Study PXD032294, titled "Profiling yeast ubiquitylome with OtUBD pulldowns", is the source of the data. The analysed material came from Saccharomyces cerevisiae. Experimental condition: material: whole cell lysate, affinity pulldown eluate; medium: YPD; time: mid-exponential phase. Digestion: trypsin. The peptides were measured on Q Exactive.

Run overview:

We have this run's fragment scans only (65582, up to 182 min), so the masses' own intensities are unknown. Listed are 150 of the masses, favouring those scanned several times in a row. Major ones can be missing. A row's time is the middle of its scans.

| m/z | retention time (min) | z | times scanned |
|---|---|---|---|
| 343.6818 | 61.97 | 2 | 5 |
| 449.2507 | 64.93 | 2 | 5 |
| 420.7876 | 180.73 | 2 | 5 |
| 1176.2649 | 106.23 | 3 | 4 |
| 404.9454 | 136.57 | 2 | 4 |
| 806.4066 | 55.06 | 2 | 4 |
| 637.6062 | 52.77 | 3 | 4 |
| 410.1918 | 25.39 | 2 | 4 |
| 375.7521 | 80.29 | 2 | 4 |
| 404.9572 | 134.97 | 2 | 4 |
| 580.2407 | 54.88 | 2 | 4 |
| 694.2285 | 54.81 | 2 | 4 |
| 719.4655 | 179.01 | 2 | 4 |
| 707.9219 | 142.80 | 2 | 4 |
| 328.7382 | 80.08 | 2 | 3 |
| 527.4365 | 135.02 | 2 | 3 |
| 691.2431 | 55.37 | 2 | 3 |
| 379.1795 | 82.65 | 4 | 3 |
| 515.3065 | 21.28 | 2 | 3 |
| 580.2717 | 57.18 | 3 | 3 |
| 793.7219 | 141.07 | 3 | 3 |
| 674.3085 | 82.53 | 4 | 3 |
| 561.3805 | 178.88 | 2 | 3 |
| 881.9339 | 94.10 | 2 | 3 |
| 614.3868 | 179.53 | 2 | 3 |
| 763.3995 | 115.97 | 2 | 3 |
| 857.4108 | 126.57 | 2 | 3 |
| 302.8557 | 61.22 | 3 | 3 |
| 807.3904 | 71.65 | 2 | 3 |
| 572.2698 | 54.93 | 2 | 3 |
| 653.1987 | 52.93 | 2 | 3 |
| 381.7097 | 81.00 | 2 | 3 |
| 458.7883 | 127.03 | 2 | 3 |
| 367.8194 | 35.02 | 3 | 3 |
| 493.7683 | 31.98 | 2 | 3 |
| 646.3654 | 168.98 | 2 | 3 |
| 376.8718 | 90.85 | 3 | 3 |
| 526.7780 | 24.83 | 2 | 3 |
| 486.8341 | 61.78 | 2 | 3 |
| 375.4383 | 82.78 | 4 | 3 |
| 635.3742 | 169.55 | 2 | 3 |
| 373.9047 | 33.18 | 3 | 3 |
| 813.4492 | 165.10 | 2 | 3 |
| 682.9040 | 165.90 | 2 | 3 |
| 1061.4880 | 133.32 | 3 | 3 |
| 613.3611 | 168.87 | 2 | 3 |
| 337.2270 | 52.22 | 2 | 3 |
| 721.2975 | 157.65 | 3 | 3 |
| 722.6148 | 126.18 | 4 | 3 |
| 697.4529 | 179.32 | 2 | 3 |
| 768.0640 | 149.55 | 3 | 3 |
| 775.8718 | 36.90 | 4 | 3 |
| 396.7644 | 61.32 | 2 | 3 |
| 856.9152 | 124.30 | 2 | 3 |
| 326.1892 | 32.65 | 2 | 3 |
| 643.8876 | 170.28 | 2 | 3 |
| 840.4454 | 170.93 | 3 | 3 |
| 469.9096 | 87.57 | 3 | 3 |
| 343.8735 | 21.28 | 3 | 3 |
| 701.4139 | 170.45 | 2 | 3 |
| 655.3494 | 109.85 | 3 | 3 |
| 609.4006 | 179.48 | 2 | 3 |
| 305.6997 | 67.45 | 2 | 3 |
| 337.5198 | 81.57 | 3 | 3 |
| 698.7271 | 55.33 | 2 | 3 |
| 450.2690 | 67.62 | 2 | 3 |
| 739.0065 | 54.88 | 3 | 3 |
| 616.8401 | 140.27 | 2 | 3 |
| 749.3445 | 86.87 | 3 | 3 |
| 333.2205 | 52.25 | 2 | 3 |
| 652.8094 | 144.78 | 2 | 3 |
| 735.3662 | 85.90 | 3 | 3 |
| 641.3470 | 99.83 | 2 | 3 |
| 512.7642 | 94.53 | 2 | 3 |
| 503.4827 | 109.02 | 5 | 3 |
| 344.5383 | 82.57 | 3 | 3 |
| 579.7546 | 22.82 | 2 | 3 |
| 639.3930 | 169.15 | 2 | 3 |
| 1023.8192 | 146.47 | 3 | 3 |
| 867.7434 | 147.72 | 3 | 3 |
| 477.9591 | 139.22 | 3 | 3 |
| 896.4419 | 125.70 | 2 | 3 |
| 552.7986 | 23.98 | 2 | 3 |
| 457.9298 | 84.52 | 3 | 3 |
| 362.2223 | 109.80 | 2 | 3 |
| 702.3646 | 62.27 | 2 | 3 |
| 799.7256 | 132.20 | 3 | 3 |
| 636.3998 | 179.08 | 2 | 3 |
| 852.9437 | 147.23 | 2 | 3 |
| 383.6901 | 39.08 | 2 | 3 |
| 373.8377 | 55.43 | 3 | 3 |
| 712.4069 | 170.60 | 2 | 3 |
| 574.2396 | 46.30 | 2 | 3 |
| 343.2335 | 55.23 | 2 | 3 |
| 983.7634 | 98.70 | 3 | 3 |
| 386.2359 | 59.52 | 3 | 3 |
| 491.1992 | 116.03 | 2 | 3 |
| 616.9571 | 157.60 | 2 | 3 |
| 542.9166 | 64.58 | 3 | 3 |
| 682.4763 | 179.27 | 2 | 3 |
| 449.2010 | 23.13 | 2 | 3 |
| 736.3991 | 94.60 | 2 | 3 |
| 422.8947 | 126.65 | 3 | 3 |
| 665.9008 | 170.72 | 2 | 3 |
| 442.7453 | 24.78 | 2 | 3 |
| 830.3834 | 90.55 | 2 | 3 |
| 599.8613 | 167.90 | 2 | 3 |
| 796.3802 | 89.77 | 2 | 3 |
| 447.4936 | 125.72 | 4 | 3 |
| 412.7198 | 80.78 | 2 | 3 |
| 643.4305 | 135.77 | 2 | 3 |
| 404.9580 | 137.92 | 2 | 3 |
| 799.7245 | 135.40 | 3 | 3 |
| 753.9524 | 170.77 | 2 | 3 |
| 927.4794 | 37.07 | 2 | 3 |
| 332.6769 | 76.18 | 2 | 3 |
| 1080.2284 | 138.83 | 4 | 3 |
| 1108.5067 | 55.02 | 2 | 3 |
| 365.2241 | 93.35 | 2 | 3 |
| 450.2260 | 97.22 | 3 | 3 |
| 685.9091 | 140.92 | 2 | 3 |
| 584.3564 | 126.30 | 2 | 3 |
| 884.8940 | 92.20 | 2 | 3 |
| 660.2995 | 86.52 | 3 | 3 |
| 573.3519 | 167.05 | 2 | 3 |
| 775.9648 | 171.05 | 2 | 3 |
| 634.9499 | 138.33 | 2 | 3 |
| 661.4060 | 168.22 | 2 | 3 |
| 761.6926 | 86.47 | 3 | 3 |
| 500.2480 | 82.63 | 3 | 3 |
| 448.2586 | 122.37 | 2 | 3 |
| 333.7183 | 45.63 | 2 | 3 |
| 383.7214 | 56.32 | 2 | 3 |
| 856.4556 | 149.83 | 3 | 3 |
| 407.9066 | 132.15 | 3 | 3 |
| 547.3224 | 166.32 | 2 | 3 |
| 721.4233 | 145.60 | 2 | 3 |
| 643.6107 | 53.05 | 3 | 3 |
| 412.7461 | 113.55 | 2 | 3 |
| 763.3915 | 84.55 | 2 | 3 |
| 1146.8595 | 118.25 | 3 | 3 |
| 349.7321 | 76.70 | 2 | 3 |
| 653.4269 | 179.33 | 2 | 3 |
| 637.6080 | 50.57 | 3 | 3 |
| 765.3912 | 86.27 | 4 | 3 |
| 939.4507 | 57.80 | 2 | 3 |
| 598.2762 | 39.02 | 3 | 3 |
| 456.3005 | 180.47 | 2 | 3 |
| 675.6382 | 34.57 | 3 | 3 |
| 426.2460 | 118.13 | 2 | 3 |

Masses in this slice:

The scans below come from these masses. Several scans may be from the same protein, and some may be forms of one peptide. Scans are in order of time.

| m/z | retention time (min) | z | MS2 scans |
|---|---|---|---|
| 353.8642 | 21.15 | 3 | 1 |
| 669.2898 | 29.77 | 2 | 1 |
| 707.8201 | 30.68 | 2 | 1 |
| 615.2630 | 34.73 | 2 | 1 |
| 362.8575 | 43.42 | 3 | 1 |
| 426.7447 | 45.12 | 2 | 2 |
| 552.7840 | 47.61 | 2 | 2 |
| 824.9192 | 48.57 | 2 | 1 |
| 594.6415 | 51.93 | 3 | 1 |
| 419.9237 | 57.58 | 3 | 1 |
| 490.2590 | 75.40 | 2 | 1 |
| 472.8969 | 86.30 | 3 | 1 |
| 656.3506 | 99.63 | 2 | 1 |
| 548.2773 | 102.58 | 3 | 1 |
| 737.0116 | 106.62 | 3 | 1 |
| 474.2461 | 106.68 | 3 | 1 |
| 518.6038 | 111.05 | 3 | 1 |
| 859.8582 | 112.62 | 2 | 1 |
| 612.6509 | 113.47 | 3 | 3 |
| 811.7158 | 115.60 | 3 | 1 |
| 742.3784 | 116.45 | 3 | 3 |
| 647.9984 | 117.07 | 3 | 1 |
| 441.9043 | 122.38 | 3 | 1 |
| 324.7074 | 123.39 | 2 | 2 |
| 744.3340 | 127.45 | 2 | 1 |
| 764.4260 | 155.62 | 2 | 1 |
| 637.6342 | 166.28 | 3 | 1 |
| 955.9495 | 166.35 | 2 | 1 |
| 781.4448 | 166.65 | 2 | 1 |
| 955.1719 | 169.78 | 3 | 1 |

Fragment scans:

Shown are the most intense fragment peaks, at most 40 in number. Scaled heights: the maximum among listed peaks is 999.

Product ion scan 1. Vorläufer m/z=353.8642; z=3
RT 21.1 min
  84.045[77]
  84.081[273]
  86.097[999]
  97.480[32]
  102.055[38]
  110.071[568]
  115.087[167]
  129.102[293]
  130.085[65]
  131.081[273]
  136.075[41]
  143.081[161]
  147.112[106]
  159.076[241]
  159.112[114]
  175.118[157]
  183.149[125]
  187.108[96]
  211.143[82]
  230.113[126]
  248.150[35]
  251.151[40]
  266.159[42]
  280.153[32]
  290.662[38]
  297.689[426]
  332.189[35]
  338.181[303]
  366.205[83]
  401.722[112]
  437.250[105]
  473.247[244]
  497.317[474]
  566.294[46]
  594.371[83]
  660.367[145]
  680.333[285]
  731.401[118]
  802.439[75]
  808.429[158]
Proposed peptides: {"IHKNEVYR isolated at M+1": 0.99}
Source protein: Mannosyl-oligosaccharide glucosidase (CWH41, P53008)
Peak assignments:
| m/z | ion |
|---|---|
| 84.05 | imm E-H2O |
| 84.08 | imm K-NH3 |
| 86.10 | imm L/I |
| 102.06 | imm E |
| 110.07 | imm H |
| 136.08 | imm Y |
| 175.12 | y1 |
| 251.15 | b2 |
| 266.16 | HK internal |
| 338.18 | y2 |
| 437.25 | y3 |
| 473.25 | y7^2 |
| 566.29 | y4 |
| 680.33 | y5 |
| 808.43 | y6 |

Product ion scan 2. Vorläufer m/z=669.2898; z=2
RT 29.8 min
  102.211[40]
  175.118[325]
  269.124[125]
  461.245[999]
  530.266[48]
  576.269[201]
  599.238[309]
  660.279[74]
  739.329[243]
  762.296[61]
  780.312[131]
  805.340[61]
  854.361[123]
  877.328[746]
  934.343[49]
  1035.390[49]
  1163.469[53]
Proposed peptides: not identified

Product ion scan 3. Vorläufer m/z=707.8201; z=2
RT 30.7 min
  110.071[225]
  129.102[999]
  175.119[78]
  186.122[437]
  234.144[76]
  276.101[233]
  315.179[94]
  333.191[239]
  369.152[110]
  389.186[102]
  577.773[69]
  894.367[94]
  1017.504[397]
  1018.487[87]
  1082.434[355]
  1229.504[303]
Proposed peptides: {"GKFSTDDEEATSK": 0.90}
Source protein: LAS seventeen-binding protein 5 (LSB5, P25369)
Peak assignments:
| m/z | ion |
|---|---|
| 129.10 | y1-H2O |
| 186.12 | b2 |
| 234.14 | y2 |
| 315.18 | b3-H2O |
| 333.19 | b3 |
| 894.37 | y8 |
| 1082.43 | y10 |
| 1229.50 | y11 |

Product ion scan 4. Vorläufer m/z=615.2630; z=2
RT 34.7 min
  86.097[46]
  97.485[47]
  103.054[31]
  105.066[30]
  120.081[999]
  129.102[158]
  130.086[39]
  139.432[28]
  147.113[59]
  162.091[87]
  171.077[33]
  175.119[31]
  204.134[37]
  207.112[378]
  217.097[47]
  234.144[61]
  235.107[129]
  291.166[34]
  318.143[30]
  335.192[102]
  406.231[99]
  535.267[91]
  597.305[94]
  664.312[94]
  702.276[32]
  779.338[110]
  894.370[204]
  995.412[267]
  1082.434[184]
Against scan 3, the neutral mass is about 185.11 Da lighter. Recurring here: scan 3's y2, y8 and y10.
Proposed peptides: {"FSTDDEEATSK": 0.99}
Source protein: LAS seventeen-binding protein 5 (LSB5, P25369)
Peak assignments:
| m/z | ion |
|---|---|
| 120.08 | imm F |
| 129.10 | y1-H2O |
| 130.09 | y1-NH3 |
| 147.11 | y1 |
| 207.11 | a2 |
| 217.10 | b2-H2O |
| 234.14 | y2 |
| 235.11 | b2 |
| 318.14 | b3-H2O |
| 335.19 | y3 |
| 406.23 | y4 |
| 535.27 | y5 |
| 664.31 | y6 |
| 779.34 | y7 |
| 894.37 | y8 |
| 995.41 | y9 |
| 1082.43 | y10 |

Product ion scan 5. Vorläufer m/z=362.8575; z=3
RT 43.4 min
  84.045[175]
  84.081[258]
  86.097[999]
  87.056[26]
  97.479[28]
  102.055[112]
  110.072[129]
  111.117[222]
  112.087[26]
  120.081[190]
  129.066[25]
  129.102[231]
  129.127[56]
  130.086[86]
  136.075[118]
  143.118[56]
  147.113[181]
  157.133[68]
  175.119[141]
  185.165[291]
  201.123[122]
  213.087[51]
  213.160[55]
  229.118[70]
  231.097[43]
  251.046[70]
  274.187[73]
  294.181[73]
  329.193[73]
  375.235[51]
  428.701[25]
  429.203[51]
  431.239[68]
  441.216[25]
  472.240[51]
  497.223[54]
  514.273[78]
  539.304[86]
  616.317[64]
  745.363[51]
Proposed peptides: {"LVEEANHFK": 0.99}
Source protein: Outer spore wall assembly protein SHE10 (SHE10, P53075)
Peak assignments:
| m/z | ion |
|---|---|
| 84.05 | imm E-H2O |
| 84.08 | imm K-NH3 |
| 86.10 | imm L/I |
| 87.06 | imm N |
| 102.06 | imm E |
| 110.07 | imm H |
| 120.08 | imm F |
| 129.10 | y1-H2O |
| 130.09 | y1-NH3 |
| 147.11 | y1 |
| 185.17 | a2 |
| 201.12 | VE-CO internal |
| 213.16 | b2 |
| 229.12 | VE internal |
| 294.18 | y2 |
| 428.70 | y7-H2O^2 |
| 431.24 | y3 |
| 616.32 | y5 |
| 745.36 | y6 |

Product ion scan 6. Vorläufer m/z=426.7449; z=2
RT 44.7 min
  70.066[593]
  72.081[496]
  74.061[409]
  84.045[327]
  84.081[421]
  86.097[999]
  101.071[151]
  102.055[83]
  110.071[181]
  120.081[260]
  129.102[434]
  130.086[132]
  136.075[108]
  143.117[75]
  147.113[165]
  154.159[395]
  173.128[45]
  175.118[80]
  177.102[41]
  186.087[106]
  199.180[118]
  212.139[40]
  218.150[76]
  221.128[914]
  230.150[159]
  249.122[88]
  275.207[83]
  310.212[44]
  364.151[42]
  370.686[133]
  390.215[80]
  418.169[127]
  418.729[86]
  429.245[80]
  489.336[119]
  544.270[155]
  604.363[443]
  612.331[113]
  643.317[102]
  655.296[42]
Proposed peptides: {"TFDLTKK": 0.98}
Source protein: Mannosyl-oligosaccharide glucosidase (CWH41, P53008)
Peak assignments:
| m/z | ion |
|---|---|
| 74.06 | a1 |
| 84.08 | imm K-NH3 |
| 86.10 | imm L/I |
| 120.08 | imm F |
| 129.10 | y1-H2O |
| 130.09 | y1-NH3 |
| 147.11 | y1 |
| 212.14 | TK-H2O internal |
| 221.13 | a2 |
| 230.15 | TK internal |
| 249.12 | b2 |
| 275.21 | y2 |
| 364.15 | b3 |
| 489.34 | y4 |
| 604.36 | y5 |

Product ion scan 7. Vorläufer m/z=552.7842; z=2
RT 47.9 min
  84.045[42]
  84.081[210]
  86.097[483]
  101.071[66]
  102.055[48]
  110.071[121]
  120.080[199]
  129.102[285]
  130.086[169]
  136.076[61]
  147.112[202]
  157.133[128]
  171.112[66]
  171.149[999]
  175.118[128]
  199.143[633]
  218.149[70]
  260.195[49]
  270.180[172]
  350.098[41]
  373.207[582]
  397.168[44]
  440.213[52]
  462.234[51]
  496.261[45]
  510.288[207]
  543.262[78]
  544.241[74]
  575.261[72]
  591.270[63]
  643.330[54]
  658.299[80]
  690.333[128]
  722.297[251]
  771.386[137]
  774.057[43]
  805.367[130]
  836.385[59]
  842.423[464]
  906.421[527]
Proposed peptides: {"VVALM(ox)SDPEK": 0.99}
Source protein: Mannosyl-oligosaccharide glucosidase (CWH41, P53008)
Peak assignments:
| m/z | ion |
|---|---|
| 84.05 | imm E-H2O |
| 84.08 | imm K-NH3 |
| 86.10 | imm L/I |
| 102.06 | imm E |
| 129.10 | y1-H2O |
| 130.09 | y1-NH3 |
| 147.11 | y1 |
| 171.11 | VA internal |
| 171.15 | a2 |
| 199.14 | b2 |
| 270.18 | b3 |
| 350.10 | M(ox)SD internal |
| 373.21 | y3 |
| 575.26 | y5 |
| 658.30 | y6-CH4SO |
| 722.30 | y6 |
| 771.39 | y7-CH4SO |
| 842.42 | y8-CH4SO |
| 906.42 | y8 |

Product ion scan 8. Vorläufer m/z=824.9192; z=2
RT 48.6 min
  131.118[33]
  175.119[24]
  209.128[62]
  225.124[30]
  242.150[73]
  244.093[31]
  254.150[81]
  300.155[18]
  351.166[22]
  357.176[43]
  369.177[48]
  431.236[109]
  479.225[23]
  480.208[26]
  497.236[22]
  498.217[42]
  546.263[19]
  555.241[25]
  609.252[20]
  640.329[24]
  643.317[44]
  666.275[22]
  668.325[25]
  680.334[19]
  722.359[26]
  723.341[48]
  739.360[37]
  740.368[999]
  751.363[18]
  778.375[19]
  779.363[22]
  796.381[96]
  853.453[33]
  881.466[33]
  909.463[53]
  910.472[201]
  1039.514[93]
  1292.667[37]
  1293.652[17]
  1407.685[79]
Proposed peptides: unassigned

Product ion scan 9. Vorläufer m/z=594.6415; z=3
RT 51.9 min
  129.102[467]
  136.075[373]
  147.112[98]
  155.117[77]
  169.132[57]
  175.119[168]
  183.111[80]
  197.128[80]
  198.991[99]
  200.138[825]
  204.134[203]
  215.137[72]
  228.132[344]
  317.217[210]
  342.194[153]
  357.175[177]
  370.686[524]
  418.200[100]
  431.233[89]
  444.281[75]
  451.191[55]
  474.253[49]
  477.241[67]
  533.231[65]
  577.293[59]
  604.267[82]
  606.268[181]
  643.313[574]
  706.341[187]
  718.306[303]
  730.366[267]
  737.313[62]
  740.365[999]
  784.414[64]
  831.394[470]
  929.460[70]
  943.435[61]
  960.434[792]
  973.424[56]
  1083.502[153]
Proposed peptides: not identified
Seems to contain ions of: NIELNADNER [z=2] - y1 175.12, b2 228.13, b3 357.18, y4 533.23, y5 604.27, y7 831.39, y8 960.43

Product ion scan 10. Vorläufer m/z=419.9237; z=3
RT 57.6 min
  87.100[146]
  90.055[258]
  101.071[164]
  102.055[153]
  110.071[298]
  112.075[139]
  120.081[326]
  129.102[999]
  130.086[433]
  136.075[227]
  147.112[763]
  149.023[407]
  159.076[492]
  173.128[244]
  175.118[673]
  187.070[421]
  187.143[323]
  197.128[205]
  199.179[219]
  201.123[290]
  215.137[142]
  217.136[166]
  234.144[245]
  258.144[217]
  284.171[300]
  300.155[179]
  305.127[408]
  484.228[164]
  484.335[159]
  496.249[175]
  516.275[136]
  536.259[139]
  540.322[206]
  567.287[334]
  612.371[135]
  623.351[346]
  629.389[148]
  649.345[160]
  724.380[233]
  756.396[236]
Proposed peptides: {"KASQTLQIIQK": 0.90}
Source protein: Protein transport protein SEC39 (SEC39, Q12745)
Peak assignments:
| m/z | ion |
|---|---|
| 101.07 | imm Q |
| 129.10 | y1-H2O |
| 130.09 | y1-NH3 |
| 147.11 | y1 |
| 258.14 | y2-NH3 |
| 516.28 | b5 |
| 612.37 | y5-NH3 |
| 629.39 | y5 |

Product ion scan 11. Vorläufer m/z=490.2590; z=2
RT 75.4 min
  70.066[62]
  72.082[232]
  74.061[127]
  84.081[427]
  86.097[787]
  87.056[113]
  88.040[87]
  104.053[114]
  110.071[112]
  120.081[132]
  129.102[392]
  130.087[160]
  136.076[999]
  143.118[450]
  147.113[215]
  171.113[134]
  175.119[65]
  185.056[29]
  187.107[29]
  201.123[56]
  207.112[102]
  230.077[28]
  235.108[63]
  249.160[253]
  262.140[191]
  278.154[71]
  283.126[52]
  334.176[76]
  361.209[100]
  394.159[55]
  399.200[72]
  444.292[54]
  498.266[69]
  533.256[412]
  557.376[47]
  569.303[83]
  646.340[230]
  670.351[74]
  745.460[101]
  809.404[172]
Proposed peptides: {"GLYIGDVDK": 0.99}
Source protein: Cytochrome b5 (CYB5, P40312)
Peak assignments:
| m/z | ion |
|---|---|
| 72.08 | imm V |
| 84.08 | imm K-NH3 |
| 86.10 | imm L/I |
| 88.04 | imm D |
| 129.10 | y1-H2O |
| 130.09 | y1-NH3 |
| 136.08 | imm Y |
| 143.12 | a2 |
| 147.11 | y1 |
| 171.11 | b2 |
| 262.14 | y2 |
| 334.18 | b3 |
| 361.21 | y3 |
| 533.26 | y5 |
| 646.34 | y6 |
| 809.40 | y7 |

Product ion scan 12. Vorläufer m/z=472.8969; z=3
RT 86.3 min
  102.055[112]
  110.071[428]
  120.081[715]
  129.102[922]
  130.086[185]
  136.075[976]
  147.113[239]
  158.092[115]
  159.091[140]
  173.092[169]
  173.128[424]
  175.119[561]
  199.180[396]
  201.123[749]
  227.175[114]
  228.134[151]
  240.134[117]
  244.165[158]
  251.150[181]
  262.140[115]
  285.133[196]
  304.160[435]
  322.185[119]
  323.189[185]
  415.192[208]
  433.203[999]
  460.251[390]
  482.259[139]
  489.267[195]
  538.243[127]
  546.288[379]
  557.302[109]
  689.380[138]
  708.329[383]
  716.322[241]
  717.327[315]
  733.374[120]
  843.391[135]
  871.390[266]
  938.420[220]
Proposed peptides: {"DLIHDNYIEER": 0.99}
Source protein: Glucosidase 2 subunit alpha (ROT2, P38138)
Peak assignments:
| m/z | ion |
|---|---|
| 102.06 | imm E |
| 110.07 | imm H |
| 136.08 | imm Y |
| 158.09 | y1-NH3 |
| 175.12 | y1 |
| 199.18 | LI-CO internal |
| 201.12 | a2 |
| 227.18 | LI internal |
| 240.13 | b4^2 |
| 251.15 | IH internal |
| 304.16 | y2 |
| 415.19 | y3-H2O |
| 433.20 | y3 |
| 538.24 | y8^2 |
| 546.29 | y4 |
| 708.33 | b6 |
| 871.39 | b7 |
| 938.42 | y7 |

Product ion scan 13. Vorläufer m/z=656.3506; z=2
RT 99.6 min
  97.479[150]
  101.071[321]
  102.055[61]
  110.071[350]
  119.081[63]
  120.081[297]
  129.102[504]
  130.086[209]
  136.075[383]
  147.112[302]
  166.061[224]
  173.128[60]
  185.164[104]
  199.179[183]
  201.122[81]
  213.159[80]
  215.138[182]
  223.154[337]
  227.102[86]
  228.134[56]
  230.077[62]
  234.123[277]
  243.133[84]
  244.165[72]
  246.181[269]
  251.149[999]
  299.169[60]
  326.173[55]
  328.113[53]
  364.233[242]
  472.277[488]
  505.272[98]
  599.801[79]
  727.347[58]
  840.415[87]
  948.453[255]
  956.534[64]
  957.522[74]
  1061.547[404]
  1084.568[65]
Proposed peptides: {"LHLEEAFPEVK": 0.99}
Source protein: Adenine phosphoribosyltransferase 1 (APT1, P49435)
Peak assignments:
| m/z | ion |
|---|---|
| 102.06 | imm E |
| 110.07 | imm H |
| 120.08 | imm F |
| 129.10 | y1-H2O |
| 130.09 | y1-NH3 |
| 147.11 | y1 |
| 215.14 | LE-CO internal |
| 223.15 | a2 |
| 227.10 | PE internal |
| 243.13 | LE internal |
| 246.18 | y2 |
| 251.15 | b2 |
| 364.23 | b3 |
| 472.28 | y4 |
| 599.80 | y10^2 |
| 840.42 | b7 |
| 948.45 | y8 |
| 1061.55 | y9 |

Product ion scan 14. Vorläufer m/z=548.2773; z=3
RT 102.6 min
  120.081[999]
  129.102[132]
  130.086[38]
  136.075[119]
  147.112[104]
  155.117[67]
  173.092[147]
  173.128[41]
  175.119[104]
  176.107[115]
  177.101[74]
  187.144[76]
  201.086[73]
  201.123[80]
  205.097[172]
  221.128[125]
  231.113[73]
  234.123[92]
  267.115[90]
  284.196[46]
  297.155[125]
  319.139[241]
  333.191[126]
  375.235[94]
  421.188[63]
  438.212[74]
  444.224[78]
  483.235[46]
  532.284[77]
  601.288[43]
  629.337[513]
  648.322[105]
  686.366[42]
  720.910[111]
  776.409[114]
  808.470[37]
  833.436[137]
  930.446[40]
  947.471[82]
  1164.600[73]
Proposed peptides: {"FTVMYNDDKLLQR": 0.45}
Source protein: LAS seventeen-binding protein 5 (LSB5, P25369), if the peptide is right
Peak assignments:
| m/z | ion |
|---|---|
| 120.08 | imm F |
| 136.08 | imm Y |
| 175.12 | y1 |
| 221.13 | a2 |
| 231.11 | b2-H2O |
| 648.32 | y10^2 |
| 1164.60 | y9 |

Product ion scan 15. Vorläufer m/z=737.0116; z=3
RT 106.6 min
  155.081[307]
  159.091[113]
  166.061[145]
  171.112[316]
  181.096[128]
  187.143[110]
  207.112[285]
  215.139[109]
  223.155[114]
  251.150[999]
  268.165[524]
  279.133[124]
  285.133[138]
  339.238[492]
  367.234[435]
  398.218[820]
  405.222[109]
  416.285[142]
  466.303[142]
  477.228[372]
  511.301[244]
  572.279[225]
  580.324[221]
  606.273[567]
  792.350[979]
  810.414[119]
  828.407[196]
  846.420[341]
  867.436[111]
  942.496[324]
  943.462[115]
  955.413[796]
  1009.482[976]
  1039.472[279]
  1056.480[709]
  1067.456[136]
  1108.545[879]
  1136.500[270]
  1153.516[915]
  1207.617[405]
Proposed peptides: {"LHFLSTENNPTYWENSEK": 0.99}
Source protein: E3 ubiquitin-protein ligase HUL5 (HUL5, P53119)
Peak assignments:
| m/z | ion |
|---|---|
| 159.09 | imm W |
| 223.16 | a2 |
| 251.15 | b2 |
| 285.13 | HF internal |
| 398.22 | b3 |
| 477.23 | y4 |
| 511.30 | b4 |
| 580.32 | b5-H2O |
| 606.27 | y5 |
| 792.35 | y6 |
| 810.41 | b7-H2O |
| 955.41 | y7 |
| 1039.47 | b9-NH3 |
| 1153.52 | y9 |

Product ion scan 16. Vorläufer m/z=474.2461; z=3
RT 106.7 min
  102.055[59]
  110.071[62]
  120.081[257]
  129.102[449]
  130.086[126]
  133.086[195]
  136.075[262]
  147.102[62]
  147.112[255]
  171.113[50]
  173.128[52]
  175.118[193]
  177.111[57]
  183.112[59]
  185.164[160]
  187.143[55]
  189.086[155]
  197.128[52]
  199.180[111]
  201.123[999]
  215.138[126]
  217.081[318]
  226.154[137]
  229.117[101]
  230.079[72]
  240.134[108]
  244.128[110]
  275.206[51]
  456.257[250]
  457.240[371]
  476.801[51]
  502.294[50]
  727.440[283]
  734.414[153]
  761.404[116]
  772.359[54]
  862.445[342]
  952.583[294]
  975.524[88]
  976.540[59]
Proposed peptides: {"DLSEITDEIEKK isolated at M+1": 0.99}
Source protein: Outer spore wall assembly protein SHE10 (SHE10, P53075)
Peak assignments:
| m/z | ion |
|---|---|
| 102.06 | imm E |
| 129.10 | y1-H2O |
| 130.09 | y1-NH3 |
| 147.11 | y1 |
| 201.12 | a2 |
| 229.12 | b2 |
| 275.21 | y2 |
| 761.40 | y6 |
| 862.45 | y7 |
| 975.52 | y8 |

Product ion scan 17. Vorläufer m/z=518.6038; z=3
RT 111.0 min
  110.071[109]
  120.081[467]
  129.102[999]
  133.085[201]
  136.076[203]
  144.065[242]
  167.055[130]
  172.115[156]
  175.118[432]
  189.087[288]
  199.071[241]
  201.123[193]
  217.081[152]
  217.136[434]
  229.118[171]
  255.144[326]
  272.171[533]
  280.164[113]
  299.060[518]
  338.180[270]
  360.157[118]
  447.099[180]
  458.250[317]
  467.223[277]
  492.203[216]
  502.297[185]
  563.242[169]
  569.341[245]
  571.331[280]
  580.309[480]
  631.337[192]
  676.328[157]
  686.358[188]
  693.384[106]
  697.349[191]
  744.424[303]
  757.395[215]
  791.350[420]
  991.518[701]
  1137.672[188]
Proposed peptides: {"DTAFKPSNILEYR": 0.99}
Source protein: Protein transport protein SEC39 (SEC39, Q12745)
Peak assignments:
| m/z | ion |
|---|---|
| 120.08 | imm F |
| 136.08 | imm Y |
| 175.12 | y1 |
| 189.09 | a2 |
| 199.07 | b2-H2O |
| 217.08 | b2 |
| 338.18 | y2 |
| 467.22 | y3 |
| 580.31 | y4 |
| 693.38 | y5 |
| 991.52 | y8 |

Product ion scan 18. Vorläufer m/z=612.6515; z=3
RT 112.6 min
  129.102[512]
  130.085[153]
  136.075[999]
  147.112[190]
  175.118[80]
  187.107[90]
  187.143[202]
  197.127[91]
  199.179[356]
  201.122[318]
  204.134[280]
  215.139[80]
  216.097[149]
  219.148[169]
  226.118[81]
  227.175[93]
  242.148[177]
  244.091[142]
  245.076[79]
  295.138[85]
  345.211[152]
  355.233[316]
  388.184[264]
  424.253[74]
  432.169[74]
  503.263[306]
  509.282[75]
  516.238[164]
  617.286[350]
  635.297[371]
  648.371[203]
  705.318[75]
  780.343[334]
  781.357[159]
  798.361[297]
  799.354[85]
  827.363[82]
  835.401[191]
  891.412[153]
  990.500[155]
Proposed peptides: not identified

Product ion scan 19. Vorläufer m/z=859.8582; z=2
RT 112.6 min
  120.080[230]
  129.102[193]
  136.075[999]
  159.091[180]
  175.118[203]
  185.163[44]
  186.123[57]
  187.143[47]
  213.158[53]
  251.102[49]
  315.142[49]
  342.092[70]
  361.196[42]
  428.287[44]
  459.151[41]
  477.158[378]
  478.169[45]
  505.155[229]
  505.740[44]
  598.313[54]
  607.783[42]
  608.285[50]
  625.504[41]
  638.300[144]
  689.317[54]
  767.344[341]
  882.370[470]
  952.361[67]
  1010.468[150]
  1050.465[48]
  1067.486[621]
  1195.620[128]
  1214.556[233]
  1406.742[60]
Proposed peptides: {"(pyro)-QDDYFGKDENYWR": 0.99}
Source protein: Mannosyl-oligosaccharide glucosidase (CWH41, P53008)
Peak assignments:
| m/z | ion |
|---|---|
| 120.08 | imm F |
| 136.08 | imm Y |
| 159.09 | imm W |
| 175.12 | y1 |
| 186.12 | GK internal |
| 342.09 | b3 |
| 361.20 | y2 |
| 477.16 | a4 |
| 505.16 | b4 |
| 505.74 | y7^2 |
| 607.78 | y9^2 |
| 608.29 | y9^2 M+1 |
| 638.30 | y4 |
| 689.32 | y10^2 |
| 767.34 | y5 |
| 882.37 | y6 |
| 952.36 | b8 |
| 1010.47 | y7 |
| 1050.47 | y8-NH3 |
| 1067.49 | y8 |
| 1214.56 | y9 |

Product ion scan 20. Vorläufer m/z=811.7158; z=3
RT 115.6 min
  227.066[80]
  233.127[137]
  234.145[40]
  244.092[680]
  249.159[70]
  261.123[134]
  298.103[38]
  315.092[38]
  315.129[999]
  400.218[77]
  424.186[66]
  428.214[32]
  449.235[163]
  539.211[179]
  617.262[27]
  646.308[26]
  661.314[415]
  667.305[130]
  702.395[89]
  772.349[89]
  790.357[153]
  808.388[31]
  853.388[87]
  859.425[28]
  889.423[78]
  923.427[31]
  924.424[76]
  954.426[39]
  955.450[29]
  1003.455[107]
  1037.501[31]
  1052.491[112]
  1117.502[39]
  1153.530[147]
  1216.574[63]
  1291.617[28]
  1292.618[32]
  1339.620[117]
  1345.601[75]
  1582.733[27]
Proposed peptides: {"DQAIPYYDKWTYVEPDSQSK": 0.99}
Source protein: Polyamine transporter TPO5 (TPO5, P36029)
Peak assignments:
| m/z | ion |
|---|---|
| 227.07 | b2-NH3 |
| 233.13 | PY-CO internal |
| 234.15 | y2 |
| 244.09 | b2 |
| 261.12 | PY internal |
| 298.10 | b3-NH3 |
| 315.13 | b3 |
| 400.22 | a4 |
| 424.19 | PYY internal |
| 428.21 | b4 |
| 449.24 | y4 |
| 539.21 | PYYD internal |
| 661.31 | y6 |
| 667.31 | PYYDK internal |
| 772.35 | y7-H2O |
| 790.36 | y7 |
| 853.39 | PYYDKW internal |
| 889.42 | y8 |
| 1003.46 | y16^2 |
| 1052.49 | y9 |
| 1153.53 | y10 |
| 1339.62 | y11 |
| 1582.73 | y13 |

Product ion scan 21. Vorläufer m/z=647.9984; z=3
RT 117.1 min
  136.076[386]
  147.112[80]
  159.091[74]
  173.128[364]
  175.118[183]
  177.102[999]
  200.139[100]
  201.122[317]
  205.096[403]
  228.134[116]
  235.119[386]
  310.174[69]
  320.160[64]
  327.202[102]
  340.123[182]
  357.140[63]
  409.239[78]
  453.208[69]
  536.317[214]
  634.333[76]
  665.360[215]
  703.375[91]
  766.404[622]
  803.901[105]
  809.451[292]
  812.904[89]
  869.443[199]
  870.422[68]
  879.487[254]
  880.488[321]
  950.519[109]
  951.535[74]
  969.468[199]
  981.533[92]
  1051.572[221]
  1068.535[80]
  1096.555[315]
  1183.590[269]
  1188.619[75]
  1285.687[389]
Proposed peptides: {"GFLSDHPHTAITETIFR": 0.99}
Source protein: LAS seventeen-binding protein 5 (LSB5, P25369)
Peak assignments:
| m/z | ion |
|---|---|
| 175.12 | y1 |
| 177.10 | a2 |
| 205.10 | b2 |
| 235.12 | HP internal |
| 340.12 | SDH internal |
| 453.21 | LSDH internal |
| 536.32 | y4 |
| 634.33 | y11-H2O^2 |
| 665.36 | y5 |
| 766.40 | y6 |
| 803.90 | y14-H2O^2 |
| 812.90 | y14^2 |
| 869.44 | y15^2 |
| 879.49 | y7 |
| 950.52 | y8 |
| 1051.57 | y9 |
| 1188.62 | y10 |
| 1285.69 | y11 |
Likely co-fragmented peptide: LSDTAWTIVYK [z=2] - y1 147.11, b2 201.12, y2 310.17, y3 409.24, y6 809.45, y7 880.49, y8 981.53, y9 1096.56, y10 1183.59

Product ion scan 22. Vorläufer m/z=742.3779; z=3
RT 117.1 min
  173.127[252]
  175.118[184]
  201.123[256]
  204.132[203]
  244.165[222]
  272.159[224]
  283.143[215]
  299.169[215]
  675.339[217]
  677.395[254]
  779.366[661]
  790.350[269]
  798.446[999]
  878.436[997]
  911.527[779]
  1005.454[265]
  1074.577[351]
Proposed peptides: {"RPSTASVVLYFSQNGGEIDGK": 0.90}
Source protein: Mannosyl-oligosaccharide glucosidase (CWH41, P53008)
Peak assignments:
| m/z | ion |
|---|---|
| 204.13 | y2 |
| 675.34 | y7 |
| 798.45 | b8 |
| 911.53 | b9 |
| 1074.58 | b10 |

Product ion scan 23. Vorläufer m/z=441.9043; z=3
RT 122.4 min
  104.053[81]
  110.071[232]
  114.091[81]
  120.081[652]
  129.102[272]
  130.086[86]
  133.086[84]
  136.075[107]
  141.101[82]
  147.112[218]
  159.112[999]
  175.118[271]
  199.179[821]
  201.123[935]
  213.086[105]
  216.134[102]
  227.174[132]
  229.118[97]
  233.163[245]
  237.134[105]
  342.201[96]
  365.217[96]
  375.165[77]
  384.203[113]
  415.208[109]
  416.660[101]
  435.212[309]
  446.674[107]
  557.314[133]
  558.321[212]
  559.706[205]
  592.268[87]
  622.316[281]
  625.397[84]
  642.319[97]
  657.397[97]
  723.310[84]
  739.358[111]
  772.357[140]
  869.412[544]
Proposed peptides: {"LIDIPDLEHMK": 0.99}
Source protein: Factor interacting with REF2 (FIR1, P40020)
Peak assignments:
| m/z | ion |
|---|---|
| 104.05 | imm M |
| 110.07 | imm H |
| 129.10 | y1-H2O |
| 130.09 | y1-NH3 |
| 147.11 | y1 |
| 199.18 | a2 |
| 227.17 | b2 |
| 342.20 | b3 |
| 415.21 | y3 |
| 435.21 | y7^2 |
| 592.27 | PDLEH internal |
| 723.31 | PDLEHM internal |
| 772.36 | y6 |
| 869.41 | y7 |

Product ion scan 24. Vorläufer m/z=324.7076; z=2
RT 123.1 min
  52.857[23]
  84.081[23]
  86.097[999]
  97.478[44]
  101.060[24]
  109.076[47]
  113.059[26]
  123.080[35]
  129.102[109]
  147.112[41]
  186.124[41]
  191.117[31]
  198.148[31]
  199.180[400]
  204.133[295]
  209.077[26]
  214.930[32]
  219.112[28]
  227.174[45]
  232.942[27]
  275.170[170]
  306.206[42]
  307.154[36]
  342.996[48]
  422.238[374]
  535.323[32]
Proposed peptides: not identified

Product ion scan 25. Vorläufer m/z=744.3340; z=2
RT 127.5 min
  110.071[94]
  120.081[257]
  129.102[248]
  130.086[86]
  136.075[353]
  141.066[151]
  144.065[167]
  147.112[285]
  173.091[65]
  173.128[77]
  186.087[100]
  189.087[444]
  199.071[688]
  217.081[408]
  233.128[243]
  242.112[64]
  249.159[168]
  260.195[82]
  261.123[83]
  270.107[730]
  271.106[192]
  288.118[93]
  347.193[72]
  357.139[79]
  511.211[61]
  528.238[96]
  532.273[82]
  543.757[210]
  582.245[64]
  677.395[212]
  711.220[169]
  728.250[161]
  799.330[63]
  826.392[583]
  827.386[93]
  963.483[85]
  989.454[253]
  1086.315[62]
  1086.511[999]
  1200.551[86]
Proposed peptides: none found

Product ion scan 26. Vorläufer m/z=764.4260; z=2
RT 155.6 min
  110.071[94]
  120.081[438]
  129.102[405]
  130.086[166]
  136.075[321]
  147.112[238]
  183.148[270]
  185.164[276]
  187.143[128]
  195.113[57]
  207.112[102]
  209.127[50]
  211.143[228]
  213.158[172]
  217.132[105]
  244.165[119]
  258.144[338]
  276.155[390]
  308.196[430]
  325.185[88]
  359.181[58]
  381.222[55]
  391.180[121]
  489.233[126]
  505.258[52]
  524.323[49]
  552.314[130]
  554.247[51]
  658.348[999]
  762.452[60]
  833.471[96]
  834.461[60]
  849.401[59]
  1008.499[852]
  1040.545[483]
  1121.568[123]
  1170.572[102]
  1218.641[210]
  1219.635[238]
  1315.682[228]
Proposed peptides: {"VLPPLPFPLYDEK": 0.99}
Source protein: Factor interacting with REF2 (FIR1, P40020)
Peak assignments:
| m/z | ion |
|---|---|
| 120.08 | imm F |
| 129.10 | y1-H2O |
| 130.09 | y1-NH3 |
| 136.08 | imm Y |
| 147.11 | y1 |
| 183.15 | LP-CO internal |
| 185.16 | a2 |
| 195.11 | PP internal |
| 211.14 | LP internal |
| 213.16 | b2 |
| 258.14 | y2-H2O |
| 276.16 | y2 |
| 308.20 | LPP internal |
| 391.18 | y3 |
| 489.23 | PLYD internal |
| 552.31 | PPLPF internal |
| 554.25 | y4 |
| 658.35 | y11^2 |
| 1008.50 | y8 |
| 1121.57 | y9 |
| 1218.64 | y10 |
| 1219.64 | y10 M+1 |
| 1315.68 | y11 |

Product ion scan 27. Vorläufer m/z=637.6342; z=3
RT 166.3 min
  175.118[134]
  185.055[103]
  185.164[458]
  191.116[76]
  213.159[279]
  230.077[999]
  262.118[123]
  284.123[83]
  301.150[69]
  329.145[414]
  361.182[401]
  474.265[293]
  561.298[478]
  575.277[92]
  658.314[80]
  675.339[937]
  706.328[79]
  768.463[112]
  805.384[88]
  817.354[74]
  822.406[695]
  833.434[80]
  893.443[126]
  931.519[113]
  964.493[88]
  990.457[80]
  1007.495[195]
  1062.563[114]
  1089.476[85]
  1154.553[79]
Proposed peptides: {"DNVLEDAFNAFNSIGER": 0.99}
Source protein: E3 ubiquitin-protein ligase HUL5 (HUL5, P53119)
Peak assignments:
| m/z | ion |
|---|---|
| 175.12 | y1 |
| 185.16 | VL-CO internal |
| 213.16 | VL internal |
| 230.08 | b2 |
| 262.12 | FN internal |
| 301.15 | a3 |
| 329.15 | b3 |
| 361.18 | y3 |
| 474.27 | y4 |
| 561.30 | y5 |
| 658.31 | y6-NH3 |
| 675.34 | y6 |
| 805.38 | y7-NH3 |
| 822.41 | y7 |
| 893.44 | y8 |
| 990.46 | y9-NH3 |
| 1007.50 | y9 |
| 1089.48 | b10 |
| 1154.55 | y10 |

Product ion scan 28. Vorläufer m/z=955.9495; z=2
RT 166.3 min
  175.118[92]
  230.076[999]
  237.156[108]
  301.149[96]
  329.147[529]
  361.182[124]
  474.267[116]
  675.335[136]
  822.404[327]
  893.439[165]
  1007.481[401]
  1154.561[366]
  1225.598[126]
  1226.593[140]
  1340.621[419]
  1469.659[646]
The same neutral mass as scan 27, in a different charge state and at about the same time. Shared peaks include scan 27's y1, y3, y4, y6, y7, y8, y9 and y10.
Proposed peptides: {"DNVLEDAFNAFNSIGER": 0.99}
Source protein: E3 ubiquitin-protein ligase HUL5 (HUL5, P53119)
Peak assignments:
| m/z | ion |
|---|---|
| 175.12 | y1 |
| 230.08 | b2 |
| 301.15 | a3 |
| 329.15 | b3 |
| 361.18 | y3 |
| 474.27 | y4 |
| 675.34 | y6 |
| 822.40 | y7 |
| 893.44 | y8 |
| 1007.48 | y9 |
| 1154.56 | y10 |
| 1225.60 | y11 |
| 1226.59 | y11 M+1 |
| 1340.62 | y12 |
| 1469.66 | y13 |

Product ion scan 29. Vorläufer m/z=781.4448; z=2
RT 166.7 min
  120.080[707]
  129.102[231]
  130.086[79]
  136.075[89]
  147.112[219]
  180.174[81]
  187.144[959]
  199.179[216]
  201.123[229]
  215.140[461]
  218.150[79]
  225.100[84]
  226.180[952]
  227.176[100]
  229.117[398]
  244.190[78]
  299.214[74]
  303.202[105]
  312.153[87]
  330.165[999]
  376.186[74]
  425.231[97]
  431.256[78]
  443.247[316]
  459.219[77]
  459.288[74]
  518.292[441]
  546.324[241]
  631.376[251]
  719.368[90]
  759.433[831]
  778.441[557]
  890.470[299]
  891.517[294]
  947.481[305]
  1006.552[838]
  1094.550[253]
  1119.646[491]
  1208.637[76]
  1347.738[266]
Proposed peptides: {"TLDLLDLFISQGVK": 0.99}
Source protein: LAS seventeen-binding protein 5 (LSB5, P25369)
Peak assignments:
| m/z | ion |
|---|---|
| 120.08 | imm F |
| 129.10 | y1-H2O |
| 130.09 | y1-NH3 |
| 147.11 | y1 |
| 187.14 | a2 |
| 199.18 | LL-CO internal |
| 201.12 | IS internal |
| 215.14 | b2 |
| 227.18 | LL internal |
| 229.12 | LD internal |
| 303.20 | y3 |
| 312.15 | b3-H2O |
| 330.17 | b3 |
| 376.19 | DLF internal |
| 431.26 | y4 |
| 443.25 | b4 |
| 518.29 | y5 |
| 631.38 | y6 |
| 778.44 | y7 |
| 891.52 | y8 |
| 1006.55 | y9 |
| 1119.65 | y10 |
| 1347.74 | y12 |

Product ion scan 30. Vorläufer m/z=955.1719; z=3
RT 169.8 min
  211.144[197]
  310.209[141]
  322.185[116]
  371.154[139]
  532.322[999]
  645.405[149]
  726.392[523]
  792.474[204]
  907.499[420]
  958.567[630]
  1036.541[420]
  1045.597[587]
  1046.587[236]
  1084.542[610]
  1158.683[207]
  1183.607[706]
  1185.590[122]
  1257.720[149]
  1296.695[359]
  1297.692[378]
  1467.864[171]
Proposed peptides: {"LALHQYPNFPSEGILFEDFLPIFR": 0.90}
Source protein: Adenine phosphoribosyltransferase 1 (APT1, P49435)
Peak assignments:
| m/z | ion |
|---|---|
| 211.14 | LP internal |
| 322.19 | y2 |
| 371.15 | PSEG internal |
| 532.32 | y4 |
| 645.41 | y5 |
| 726.39 | b6 |
| 792.47 | y6 |
| 907.50 | y7 |
| 1036.54 | y8 |
| 1084.54 | b9 |
| 1183.61 | y9 |
| 1296.70 | y10 |
| 1297.69 | y10 M+1 |

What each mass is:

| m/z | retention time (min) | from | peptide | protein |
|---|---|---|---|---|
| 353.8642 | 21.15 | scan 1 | IHKNEVYR isolated at M+1 | CWH41 |
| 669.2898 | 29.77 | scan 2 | not assigned | - |
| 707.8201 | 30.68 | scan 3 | GKFSTDDEEATSK | LSB5 |
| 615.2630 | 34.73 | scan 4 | FSTDDEEATSK | LSB5 |
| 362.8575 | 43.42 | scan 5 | LVEEANHFK | SHE10 |
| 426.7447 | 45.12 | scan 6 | TFDLTKK | CWH41 |
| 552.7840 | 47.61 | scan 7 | VVALM(ox)SDPEK | CWH41 |
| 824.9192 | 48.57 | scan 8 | not assigned | - |
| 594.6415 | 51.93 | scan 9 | not assigned | - |
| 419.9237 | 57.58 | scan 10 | KASQTLQIIQK | SEC39 |
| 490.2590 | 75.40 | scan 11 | GLYIGDVDK | CYB5 |
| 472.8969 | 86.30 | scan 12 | DLIHDNYIEER | ROT2 |
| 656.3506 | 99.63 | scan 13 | LHLEEAFPEVK | APT1 |
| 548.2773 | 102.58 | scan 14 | FTVMYNDDKLLQR (only a guess) | LSB5, if the peptide is right |
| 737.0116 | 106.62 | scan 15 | LHFLSTENNPTYWENSEK | HUL5 |
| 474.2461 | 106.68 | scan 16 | DLSEITDEIEKK isolated at M+1 | SHE10 |
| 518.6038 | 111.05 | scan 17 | DTAFKPSNILEYR | SEC39 |
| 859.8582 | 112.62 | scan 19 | (pyro)-QDDYFGKDENYWR | CWH41 |
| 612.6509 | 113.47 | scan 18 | not assigned | - |
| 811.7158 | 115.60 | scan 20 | DQAIPYYDKWTYVEPDSQSK | TPO5 |
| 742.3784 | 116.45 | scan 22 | RPSTASVVLYFSQNGGEIDGK | CWH41 |
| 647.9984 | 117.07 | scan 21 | GFLSDHPHTAITETIFR | LSB5 |
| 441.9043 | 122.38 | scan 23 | LIDIPDLEHMK | FIR1 |
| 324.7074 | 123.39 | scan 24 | not assigned | - |
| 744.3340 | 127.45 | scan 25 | not assigned | - |
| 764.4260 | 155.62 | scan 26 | VLPPLPFPLYDEK | FIR1 |
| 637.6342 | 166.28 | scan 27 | DNVLEDAFNAFNSIGER | HUL5 |
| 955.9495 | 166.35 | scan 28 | DNVLEDAFNAFNSIGER | HUL5 |
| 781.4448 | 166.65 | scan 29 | TLDLLDLFISQGVK | LSB5 |
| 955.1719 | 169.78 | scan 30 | LALHQYPNFPSEGILFEDFLPIFR | APT1 |

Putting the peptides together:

- Scans 1, 6, 7, 19 and 22: 5 peptides of Mannosyl-oligosaccharide glucosidase (CWH41, P53008). These scans cover residues 149-169, 293-299, 579-586, 710-719 and 732-744 of its 833 residues.
- Scans 3, 4, 21 and 29: 4 peptides of LAS seventeen-binding protein 5 (LSB5, P25369). These scans cover residues 2-18, 73-86 and 239-251 of its 354 residues. Scan 14 may belong here too.
- Scans 5 and 16: 2 peptides of Outer spore wall assembly protein SHE10 (SHE10, P53075). These scans cover residues 309-317 and 395-406 of its 577 residues.
- Scans 10 and 17: 2 peptides of Protein transport protein SEC39 (SEC39, Q12745). These scans cover residues 461-471 and 510-522 of its 709 residues.
- Scans 13 and 30: 2 peptides of Adenine phosphoribosyltransferase 1 (APT1, P49435). These scans cover residues 12-35 and 49-59 of its 187 residues.
- Scans 15, 27 and 28: 2 peptides of E3 ubiquitin-protein ligase HUL5 (HUL5, P53119). These scans cover residues 420-437 and 561-577 of its 910 residues.
- Scans 23 and 26: 2 peptides of Factor interacting with REF2 (FIR1, P40020). These scans cover residues 364-374 and 840-852 of its 876 residues.